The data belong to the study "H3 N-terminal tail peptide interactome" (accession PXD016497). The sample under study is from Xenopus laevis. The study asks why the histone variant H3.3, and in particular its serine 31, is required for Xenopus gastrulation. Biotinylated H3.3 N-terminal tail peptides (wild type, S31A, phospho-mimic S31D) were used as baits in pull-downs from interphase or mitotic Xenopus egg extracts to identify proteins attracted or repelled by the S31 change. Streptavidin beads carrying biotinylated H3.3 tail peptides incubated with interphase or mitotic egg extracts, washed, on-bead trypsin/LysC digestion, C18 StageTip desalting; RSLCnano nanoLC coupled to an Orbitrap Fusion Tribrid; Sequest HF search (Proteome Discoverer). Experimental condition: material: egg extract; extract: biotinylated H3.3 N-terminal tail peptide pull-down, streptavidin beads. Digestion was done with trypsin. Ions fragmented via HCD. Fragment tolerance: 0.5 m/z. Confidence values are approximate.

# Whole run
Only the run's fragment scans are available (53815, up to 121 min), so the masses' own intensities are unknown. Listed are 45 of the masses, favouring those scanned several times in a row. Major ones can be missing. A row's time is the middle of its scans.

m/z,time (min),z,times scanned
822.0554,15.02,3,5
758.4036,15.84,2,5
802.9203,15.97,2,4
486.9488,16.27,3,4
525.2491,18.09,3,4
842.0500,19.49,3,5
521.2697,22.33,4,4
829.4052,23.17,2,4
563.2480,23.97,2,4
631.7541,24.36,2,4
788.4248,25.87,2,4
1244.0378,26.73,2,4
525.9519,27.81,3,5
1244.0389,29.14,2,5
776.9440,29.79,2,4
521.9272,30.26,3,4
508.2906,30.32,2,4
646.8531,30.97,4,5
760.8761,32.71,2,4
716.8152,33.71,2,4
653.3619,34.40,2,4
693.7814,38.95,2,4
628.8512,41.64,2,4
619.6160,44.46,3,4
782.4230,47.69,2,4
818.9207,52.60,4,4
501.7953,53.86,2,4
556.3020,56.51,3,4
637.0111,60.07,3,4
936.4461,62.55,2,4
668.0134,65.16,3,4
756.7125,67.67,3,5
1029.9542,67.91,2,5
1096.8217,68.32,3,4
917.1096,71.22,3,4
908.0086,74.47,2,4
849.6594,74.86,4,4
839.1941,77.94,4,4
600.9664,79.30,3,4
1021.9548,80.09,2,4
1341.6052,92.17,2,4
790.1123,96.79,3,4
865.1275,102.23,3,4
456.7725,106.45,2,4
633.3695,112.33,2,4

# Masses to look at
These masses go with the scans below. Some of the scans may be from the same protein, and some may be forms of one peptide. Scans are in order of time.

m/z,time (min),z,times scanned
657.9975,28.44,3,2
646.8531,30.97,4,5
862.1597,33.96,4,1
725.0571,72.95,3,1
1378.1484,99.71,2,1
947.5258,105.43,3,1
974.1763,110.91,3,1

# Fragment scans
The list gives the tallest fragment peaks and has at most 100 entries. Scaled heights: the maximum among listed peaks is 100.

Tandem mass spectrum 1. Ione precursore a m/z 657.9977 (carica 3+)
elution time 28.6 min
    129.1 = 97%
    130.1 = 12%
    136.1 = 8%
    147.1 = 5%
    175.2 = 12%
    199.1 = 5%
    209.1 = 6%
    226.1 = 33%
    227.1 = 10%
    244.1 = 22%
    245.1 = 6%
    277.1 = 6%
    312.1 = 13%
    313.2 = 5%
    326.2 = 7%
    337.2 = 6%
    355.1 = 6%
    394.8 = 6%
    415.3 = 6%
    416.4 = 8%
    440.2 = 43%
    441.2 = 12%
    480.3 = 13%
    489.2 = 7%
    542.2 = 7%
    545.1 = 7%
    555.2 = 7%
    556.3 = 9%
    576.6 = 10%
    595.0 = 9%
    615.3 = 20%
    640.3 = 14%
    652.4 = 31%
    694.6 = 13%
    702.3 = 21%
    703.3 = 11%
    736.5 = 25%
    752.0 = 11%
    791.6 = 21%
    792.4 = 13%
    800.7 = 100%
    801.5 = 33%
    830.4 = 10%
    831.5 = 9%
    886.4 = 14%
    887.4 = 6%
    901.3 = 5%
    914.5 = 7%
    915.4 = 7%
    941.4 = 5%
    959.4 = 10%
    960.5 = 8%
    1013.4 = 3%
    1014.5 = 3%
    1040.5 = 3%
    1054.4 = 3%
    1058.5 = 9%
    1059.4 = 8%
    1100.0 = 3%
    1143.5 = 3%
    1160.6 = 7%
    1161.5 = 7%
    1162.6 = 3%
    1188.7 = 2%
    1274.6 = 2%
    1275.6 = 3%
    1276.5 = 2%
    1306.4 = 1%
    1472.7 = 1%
Candidates:
#1 (+42.01)-SDKPDLSEVEKFDHRK (prob. 99%)
Source protein: Uncharacterized protein (XELAEV_18038530mg, A0A974H7I9)
Peak identities:
ion	m/z
y1-H2O	129.1
y1	147.1
b3-H2O	355.1
y3	440.2
y3 isotope	441.2
y7++	480.3
y4	555.2
y14+++	576.6
y15+++	615.3
p-H2O+++	652.4
y11++	694.6
y5	702.3
y5 isotope	703.3
y12++	752.0
y13-H2O++	791.6
y13++	800.7
y6	830.4
a8	886.4
b8	914.5
y7-H2O	941.4
y7	959.4
y7 isotope	960.5
b9	1013.4
y8-H2O	1040.5
y8	1058.5
y10	1274.6

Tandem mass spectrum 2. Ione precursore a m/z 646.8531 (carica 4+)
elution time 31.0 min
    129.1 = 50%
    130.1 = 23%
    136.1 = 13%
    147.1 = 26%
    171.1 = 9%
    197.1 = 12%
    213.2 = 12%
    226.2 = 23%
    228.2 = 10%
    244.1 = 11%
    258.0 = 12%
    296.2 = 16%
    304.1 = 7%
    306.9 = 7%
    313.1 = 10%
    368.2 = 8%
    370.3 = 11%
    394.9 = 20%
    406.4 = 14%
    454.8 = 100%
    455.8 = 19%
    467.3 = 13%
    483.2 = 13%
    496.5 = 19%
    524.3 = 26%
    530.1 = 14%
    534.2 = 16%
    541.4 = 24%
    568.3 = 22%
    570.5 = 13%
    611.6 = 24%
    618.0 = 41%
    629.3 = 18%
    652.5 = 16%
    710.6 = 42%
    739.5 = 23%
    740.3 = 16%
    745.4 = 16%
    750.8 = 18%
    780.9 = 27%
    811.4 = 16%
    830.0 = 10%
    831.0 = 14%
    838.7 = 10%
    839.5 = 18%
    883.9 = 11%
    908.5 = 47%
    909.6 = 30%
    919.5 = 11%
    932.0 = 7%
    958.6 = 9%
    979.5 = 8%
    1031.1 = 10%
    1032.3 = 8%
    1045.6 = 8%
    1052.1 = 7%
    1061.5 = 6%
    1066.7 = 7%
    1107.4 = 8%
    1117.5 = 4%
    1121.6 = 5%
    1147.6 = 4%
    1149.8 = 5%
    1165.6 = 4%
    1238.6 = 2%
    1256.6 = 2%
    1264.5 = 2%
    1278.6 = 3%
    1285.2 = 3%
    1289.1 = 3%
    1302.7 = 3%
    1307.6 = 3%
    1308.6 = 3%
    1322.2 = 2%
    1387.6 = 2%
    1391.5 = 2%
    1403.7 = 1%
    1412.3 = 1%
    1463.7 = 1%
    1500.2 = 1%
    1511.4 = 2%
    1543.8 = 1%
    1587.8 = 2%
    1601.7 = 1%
Candidates:
#1 SGPKPFTS(+79.97)PKPTNVSAPAAKPVVVK (prob. 75%)
#2 SGPKPFT(+79.97)SPKPTNVSAPAAKPVVVK (prob. 15%)
#3 S(+79.97)GPKPFTSPKPTNVSAPAAKPVVVK (prob. 5%)
The peaks do not settle the modification site.
Source protein: Adenylyl cyclase-associated protein 1 (cap1.L, Q6DE60)
Peak identities (first sequence):
ion	m/z
y1-H2O	129.1
y1	147.1
y2-H2O	228.2
b4	370.3
y8++	406.4
y9++	454.8
b5	467.3
y5-NH3	524.3
y5	541.4
y17+++	568.3
y18-H2O+++	618.0
y6-NH3	652.5
b13++	710.6
y15++	739.5
b14-H2O++	750.8
y8	811.4
b16-H2O++	830.0
b17-H3PO4++ or b16++	838.7
y9	908.5
b19++	958.6
b9 or y10	979.5
y11	1066.7
b10	1107.4
b23-H3PO4++	1121.6
y12-H2O	1147.6
y12	1165.6

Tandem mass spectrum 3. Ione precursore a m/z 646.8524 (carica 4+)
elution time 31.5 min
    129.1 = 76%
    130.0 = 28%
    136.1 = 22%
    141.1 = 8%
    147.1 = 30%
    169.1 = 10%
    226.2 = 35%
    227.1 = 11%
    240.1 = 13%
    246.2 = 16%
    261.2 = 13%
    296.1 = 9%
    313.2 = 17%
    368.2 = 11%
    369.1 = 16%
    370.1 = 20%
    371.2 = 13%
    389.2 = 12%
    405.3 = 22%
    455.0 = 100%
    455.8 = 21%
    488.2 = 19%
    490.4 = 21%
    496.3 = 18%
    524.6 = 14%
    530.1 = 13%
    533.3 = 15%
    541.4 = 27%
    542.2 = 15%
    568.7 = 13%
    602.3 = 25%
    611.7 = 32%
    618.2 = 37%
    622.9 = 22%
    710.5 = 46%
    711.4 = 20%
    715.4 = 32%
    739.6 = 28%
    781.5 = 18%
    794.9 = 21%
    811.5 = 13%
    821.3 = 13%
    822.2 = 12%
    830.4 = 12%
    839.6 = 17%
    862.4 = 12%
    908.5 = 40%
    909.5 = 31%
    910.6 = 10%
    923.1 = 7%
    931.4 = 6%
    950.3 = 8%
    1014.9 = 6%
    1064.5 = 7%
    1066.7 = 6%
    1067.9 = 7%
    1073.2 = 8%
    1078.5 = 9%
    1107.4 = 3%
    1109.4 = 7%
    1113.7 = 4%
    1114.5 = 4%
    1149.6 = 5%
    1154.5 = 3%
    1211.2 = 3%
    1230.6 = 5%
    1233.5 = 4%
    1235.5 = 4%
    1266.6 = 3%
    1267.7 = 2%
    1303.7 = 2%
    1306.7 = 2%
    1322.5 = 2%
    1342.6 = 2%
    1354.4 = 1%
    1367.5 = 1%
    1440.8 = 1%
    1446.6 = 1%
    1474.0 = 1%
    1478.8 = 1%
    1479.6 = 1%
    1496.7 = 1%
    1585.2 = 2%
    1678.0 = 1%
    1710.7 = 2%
Candidates:
#1 SGPKPFTS(+79.97)PKPTNVSAPAAKPVVVK (prob. 90%)
Source protein: Adenylyl cyclase-associated protein 1 (cap1.L, Q6DE60)
Peak identities:
ion	m/z
y1-H2O	129.1
y1	147.1
y2	246.2
b4	370.1
y9++	455.0
b9++ or y10++	490.4
y5	541.4
y17+++	568.7
b13++	710.5
b7	715.4
y15++	739.6
y8	811.5
y9	908.5
b18++	923.1
y11	1066.7
b10	1107.4

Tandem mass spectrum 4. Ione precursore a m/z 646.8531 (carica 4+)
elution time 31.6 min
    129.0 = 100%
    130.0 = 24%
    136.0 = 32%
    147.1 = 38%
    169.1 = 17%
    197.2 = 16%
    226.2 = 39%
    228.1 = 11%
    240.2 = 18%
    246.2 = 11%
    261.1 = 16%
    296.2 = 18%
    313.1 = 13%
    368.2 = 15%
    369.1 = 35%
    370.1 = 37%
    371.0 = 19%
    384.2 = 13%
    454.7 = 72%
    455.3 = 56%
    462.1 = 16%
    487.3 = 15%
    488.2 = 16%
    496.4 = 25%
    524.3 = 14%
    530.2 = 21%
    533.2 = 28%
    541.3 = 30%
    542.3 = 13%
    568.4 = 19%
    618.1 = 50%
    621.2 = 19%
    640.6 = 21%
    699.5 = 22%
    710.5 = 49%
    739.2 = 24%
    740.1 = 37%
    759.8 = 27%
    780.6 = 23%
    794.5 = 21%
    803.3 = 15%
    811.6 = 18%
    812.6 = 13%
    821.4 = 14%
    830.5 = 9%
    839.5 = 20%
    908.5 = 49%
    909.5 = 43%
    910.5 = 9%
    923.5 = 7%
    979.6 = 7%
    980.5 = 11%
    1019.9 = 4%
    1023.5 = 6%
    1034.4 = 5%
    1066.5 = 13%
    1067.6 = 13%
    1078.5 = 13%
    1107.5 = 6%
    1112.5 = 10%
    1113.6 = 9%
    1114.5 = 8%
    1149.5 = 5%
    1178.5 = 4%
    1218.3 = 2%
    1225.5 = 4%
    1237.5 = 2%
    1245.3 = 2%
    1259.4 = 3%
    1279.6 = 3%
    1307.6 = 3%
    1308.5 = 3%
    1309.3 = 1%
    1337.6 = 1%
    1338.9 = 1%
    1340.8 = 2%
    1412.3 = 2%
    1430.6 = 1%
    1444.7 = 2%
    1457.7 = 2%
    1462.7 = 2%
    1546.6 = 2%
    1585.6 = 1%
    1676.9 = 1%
The same precursor as scan 3 and at about the same time. Shared peaks include scan 3's y1, y2, y5, y8, y9, y9++, y11 and y17+++.
Candidates:
#1 SGPKPFTS(+79.97)PKPTNVSAPAAKPVVVK (prob. 65%)
#2 SGPKPFT(+79.97)SPKPTNVSAPAAKPVVVK (prob. 20%)
#3 S(+79.97)GPKPFTSPKPTNVSAPAAKPVVVK (prob. 10%)
The peaks do not settle the modification site.
Source protein: Adenylyl cyclase-associated protein 1 (cap1.L, Q6DE60)
Peak identities (first sequence):
ion	m/z
y1-H2O	129.0
y1	147.1
y2-H2O	228.1
y2	246.2
b4	370.1
y9++	454.7
y5-NH3	524.3
y5	541.3
y5 isotope	542.3
y17+++	568.4
y13++	640.6
b13++	710.5
y15++ or y21+++	739.2
b14++	759.8
b15++ or y16++	803.3
y8	811.6
y9	908.5
y10	979.6
y11	1066.5
b10	1107.5

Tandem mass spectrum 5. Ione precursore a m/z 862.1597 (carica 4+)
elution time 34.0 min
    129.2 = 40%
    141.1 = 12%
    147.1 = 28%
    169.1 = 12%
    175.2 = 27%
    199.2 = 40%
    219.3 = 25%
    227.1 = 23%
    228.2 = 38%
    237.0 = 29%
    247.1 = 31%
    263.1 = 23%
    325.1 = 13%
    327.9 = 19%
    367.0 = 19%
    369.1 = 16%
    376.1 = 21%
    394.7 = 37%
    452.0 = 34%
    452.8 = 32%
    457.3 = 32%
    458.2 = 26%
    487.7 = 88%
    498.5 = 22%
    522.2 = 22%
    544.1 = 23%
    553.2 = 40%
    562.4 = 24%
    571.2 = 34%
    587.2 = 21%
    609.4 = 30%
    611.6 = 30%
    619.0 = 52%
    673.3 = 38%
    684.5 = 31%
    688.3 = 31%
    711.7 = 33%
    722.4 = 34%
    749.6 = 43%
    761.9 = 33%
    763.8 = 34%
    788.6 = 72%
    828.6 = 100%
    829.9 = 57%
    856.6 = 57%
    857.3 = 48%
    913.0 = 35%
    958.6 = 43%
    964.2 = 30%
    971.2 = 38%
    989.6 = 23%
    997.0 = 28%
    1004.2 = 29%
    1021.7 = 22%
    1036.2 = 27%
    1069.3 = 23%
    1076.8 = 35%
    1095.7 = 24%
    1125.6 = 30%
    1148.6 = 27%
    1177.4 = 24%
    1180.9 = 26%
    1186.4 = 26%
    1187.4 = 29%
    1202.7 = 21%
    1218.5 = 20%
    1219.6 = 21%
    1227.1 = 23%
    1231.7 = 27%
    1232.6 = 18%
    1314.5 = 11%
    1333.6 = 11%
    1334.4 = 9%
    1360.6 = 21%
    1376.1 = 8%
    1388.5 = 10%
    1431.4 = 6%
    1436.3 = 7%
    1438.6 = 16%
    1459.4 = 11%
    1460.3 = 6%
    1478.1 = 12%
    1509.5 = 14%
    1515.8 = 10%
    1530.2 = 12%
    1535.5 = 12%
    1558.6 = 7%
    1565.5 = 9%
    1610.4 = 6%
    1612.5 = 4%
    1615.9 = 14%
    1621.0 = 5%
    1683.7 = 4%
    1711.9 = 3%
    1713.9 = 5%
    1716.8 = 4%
Candidates:
#1 MDEPAESDSTNVQNNTPVAVNTGDPETDKKIK at M+1 (prob. 85%)
Source protein: Eukaryotic translation initiation factor 2A (eif2a, Q7ZY11)
Peak identities:
ion	m/z
y1-H2O	129.2
y1	147.1
b2	247.1
y6++	367.0
b3	376.1
y4-H2O	498.5
b5	544.1
b6	673.3
y23+++	828.6
y16++	856.6
y8	958.6
y18++	964.2
b11	1177.4
b23++	1186.4
y11	1231.7
y11 isotope	1232.6
y14	1515.8
y29++	1535.5
y16	1711.9
b16-NH3	1716.8

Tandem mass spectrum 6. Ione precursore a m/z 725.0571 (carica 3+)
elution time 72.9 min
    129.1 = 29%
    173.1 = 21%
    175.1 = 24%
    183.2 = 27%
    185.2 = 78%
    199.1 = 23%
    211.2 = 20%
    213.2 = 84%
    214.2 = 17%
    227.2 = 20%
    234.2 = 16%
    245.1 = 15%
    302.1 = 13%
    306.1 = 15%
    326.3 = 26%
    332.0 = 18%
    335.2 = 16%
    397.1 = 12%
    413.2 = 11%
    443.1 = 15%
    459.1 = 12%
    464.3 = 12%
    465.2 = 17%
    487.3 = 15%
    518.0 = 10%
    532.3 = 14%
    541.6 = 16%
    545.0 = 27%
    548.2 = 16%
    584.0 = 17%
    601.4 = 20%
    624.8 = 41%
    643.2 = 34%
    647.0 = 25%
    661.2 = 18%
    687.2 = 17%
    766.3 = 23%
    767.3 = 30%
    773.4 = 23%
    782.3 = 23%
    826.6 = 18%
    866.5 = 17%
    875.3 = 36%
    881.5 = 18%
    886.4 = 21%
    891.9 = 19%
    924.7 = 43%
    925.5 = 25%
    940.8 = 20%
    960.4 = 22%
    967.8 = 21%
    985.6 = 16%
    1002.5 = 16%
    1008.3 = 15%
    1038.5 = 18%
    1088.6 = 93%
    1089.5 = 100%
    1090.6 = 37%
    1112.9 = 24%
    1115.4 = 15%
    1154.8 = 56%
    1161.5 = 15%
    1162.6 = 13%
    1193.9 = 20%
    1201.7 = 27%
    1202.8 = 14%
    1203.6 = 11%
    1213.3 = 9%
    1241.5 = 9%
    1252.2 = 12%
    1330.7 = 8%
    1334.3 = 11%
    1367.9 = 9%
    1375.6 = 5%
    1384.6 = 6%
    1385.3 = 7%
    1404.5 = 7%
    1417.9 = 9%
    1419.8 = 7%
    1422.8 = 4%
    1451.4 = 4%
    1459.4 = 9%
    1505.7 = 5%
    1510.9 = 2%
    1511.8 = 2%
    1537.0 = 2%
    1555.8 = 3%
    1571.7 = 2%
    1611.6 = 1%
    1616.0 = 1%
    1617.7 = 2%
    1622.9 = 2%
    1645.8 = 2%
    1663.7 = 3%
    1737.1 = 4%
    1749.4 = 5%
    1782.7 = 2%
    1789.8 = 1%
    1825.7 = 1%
Candidates:
#1 VLIVSDESELPYMRPPLSK (prob. 99%)
Source protein: Apoptosis-inducing factor 1, mitochondrial (aifm1.L, A0A1L8F6P6)
Peak identities:
ion	m/z
y1-H2O	129.1
a2	185.2
b2	213.2
y2	234.2
b3	326.3
y5	541.6
y9++	545.0
y10++	601.4
y15++	875.3
y16++	924.7
y9	1088.6
y10	1201.7
y10 isotope	1202.8
y11	1330.7
y12	1417.9

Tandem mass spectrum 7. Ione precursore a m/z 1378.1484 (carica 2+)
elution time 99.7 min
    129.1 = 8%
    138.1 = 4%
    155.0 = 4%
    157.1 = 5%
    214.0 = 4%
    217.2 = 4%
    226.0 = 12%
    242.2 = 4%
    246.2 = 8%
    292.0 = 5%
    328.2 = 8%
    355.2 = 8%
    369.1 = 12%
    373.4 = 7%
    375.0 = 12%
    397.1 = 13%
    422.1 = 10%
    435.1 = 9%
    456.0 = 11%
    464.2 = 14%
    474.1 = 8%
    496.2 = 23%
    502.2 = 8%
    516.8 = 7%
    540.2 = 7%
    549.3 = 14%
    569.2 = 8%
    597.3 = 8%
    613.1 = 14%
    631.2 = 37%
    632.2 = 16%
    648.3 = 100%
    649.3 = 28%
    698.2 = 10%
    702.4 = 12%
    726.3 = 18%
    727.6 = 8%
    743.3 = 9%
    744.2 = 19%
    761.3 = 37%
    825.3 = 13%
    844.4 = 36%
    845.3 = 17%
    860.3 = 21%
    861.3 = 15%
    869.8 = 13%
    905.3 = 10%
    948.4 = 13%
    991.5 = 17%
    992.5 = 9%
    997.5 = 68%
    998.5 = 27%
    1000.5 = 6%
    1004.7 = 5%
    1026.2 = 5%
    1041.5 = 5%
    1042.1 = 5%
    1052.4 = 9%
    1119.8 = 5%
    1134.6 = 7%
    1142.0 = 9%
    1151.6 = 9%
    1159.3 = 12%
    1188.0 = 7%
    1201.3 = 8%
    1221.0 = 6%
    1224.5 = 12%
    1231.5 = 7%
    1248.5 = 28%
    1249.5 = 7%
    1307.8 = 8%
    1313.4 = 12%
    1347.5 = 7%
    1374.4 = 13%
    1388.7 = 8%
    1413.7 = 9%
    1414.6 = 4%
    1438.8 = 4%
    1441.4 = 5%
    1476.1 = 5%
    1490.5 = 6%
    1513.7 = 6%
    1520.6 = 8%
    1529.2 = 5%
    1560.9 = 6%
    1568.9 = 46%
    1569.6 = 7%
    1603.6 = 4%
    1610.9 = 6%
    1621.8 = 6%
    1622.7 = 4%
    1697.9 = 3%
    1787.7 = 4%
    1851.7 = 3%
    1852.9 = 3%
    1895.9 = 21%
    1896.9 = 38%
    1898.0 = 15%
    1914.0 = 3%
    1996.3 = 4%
Candidates:
#1 SSEMNVLVPTSGGDFNEFPVPEQFK (prob. 90%)
Source protein: Adenylyl cyclase-associated protein 1 (cap1.L, Q6DE60)
Peak identities:
ion	m/z
y1-H2O	129.1
b2-H2O	157.1
y3	422.1
b4	435.1
b5	549.3
b6-NH3	631.2
b6-NH3 isotope	632.2
b6 or y5	648.3
b7-H2O	743.3
b7-NH3	744.2
b7	761.3
y7	844.4
y7 isotope	845.3
b8	860.3
y17++	948.4
y8	991.5
y8 isotope	992.5
b10-NH3	1041.5
y14	1610.9
y15	1697.9
y17	1895.9

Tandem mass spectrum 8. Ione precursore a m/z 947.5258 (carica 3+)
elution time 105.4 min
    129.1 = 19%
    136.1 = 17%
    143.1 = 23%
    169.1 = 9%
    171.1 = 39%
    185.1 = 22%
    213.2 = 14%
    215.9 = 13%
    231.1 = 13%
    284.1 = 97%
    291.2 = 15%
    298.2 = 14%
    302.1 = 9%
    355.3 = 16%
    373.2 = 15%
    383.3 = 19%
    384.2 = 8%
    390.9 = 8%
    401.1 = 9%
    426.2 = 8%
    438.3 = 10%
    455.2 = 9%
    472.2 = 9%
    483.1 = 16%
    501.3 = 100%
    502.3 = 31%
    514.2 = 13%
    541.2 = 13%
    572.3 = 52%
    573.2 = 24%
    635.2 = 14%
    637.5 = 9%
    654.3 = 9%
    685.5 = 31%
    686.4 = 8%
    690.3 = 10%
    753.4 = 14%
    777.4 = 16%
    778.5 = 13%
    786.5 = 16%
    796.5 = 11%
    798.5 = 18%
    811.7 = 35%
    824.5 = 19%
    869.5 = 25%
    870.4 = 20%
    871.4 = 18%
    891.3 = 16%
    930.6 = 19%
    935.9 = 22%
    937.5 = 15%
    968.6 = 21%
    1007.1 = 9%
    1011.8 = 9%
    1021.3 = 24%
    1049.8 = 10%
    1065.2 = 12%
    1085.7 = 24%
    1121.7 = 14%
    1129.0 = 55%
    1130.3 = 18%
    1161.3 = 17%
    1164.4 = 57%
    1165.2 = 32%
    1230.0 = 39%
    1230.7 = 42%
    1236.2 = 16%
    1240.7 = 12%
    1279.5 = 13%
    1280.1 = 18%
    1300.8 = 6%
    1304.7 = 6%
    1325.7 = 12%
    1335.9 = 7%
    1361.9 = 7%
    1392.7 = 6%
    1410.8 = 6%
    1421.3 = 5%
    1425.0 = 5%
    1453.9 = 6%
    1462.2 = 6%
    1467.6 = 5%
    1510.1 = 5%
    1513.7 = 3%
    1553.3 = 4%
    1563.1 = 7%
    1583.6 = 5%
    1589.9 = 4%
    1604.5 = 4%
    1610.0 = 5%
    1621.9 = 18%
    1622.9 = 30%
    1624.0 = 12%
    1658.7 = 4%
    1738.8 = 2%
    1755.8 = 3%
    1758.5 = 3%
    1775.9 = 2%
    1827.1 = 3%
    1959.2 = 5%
Candidates:
#1 GILVMASQYQQPAEKDLVAILAPLSGK (prob. 99%)
Source protein: a variant or close relative of Adenylyl cyclase-associated protein 1 (cap1.L, Q6DE60)
Peak identities:
ion	m/z
y1-H2O	129.1
Imm-Y	136.1
a2	143.1
b2	171.1
b3	284.1
y3	291.2
a4	355.3
b4	383.3
y5	501.3
y5 isotope	502.3
b5	514.2
y6	572.3
y6 isotope	573.2
y7	685.5
y7 isotope	686.4
y8	798.5
y16++	811.7
y9	869.5
y18-H2O++	930.6
b17++	937.5
y10	968.6
y19++	1021.3
y21++	1129.0
y22++	1164.4
y23++	1230.0
y24++	1279.5
y25++	1335.9
y14	1453.9
y16	1621.9

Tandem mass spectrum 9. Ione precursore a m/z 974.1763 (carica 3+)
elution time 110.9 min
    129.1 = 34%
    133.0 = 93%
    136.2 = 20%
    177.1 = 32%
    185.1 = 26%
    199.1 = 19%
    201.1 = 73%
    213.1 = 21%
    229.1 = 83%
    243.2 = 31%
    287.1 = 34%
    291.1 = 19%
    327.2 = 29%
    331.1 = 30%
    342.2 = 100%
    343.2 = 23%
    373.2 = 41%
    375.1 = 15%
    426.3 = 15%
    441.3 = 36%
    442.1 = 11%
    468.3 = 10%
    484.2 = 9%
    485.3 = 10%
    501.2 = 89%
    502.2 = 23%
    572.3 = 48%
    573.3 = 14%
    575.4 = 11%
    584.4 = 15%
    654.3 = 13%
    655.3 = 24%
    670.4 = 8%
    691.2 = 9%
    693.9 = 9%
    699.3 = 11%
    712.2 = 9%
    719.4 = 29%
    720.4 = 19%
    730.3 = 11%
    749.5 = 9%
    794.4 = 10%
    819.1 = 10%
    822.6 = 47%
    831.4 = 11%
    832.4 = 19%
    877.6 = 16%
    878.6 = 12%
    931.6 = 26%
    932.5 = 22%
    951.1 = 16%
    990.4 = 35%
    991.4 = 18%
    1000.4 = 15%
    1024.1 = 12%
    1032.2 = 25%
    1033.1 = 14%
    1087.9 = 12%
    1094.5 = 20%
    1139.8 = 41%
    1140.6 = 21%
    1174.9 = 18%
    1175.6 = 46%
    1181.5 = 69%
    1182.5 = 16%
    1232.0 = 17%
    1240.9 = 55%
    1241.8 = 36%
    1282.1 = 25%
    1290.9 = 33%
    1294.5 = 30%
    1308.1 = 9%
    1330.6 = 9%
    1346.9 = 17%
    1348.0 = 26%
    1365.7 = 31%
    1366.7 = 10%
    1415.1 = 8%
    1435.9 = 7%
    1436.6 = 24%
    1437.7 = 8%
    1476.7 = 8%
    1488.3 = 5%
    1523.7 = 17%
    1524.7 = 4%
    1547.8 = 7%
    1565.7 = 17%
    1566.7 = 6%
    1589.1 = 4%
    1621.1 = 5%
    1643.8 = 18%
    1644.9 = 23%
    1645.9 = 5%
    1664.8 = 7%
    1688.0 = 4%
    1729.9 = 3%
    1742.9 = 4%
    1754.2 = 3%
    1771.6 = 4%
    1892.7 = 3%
Candidates:
#1 DILVMASQYQQPAEKDLSAIFAPLSGK (prob. 99%)
Source protein: Adenylyl cyclase-associated protein 1 (cap1.L, Q6DE60)
Peak identities:
ion	m/z
y1-H2O	129.1
Imm-Y	136.2
a2	201.1
b2	229.1
y6++ or b5++	287.1
y3	291.1
b3	342.2
b4	441.3
b4 isotope	442.1
y5-NH3	484.2
y5	501.2
y5 isotope	502.2
y6 or b5	572.3
b10++	575.4
y7	719.4
b7	730.3
y16++	822.6
y8	832.4
y17-H2O++	877.6
y10	990.4
y10 isotope	991.4
b18-H2O++	1000.4
y19++	1032.2
y21++	1139.8
y23++	1240.9
y25++ or y13	1346.9
y16	1643.8

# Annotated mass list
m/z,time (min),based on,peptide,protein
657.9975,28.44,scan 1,(+42.01)-SDKPDLSEVEKFDHRK,Uncharacterized protein (A0A974H7I9)
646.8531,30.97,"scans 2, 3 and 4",SGPKPFTS(+79.97)PKPTNVSAPAAKPVVVK,cap1.L
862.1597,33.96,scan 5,MDEPAESDSTNVQNNTPVAVNTGDPETDKKIK at M+1,eif2a
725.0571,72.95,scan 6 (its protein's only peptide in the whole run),VLIVSDESELPYMRPPLSK,aifm1.L (rests on one peptide)
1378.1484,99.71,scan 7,SSEMNVLVPTSGGDFNEFPVPEQFK,cap1.L
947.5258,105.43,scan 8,GILVMASQYQQPAEKDLVAILAPLSGK,a variant or close relative of cap1.L
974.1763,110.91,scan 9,DILVMASQYQQPAEKDLSAIFAPLSGK,cap1.L

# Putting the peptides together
- Scans 2, 3, 4, 7, 8 and 9: 4 peptides of Adenylyl cyclase-associated protein 1 (cap1.L, Q6DE60) or of its close relatives.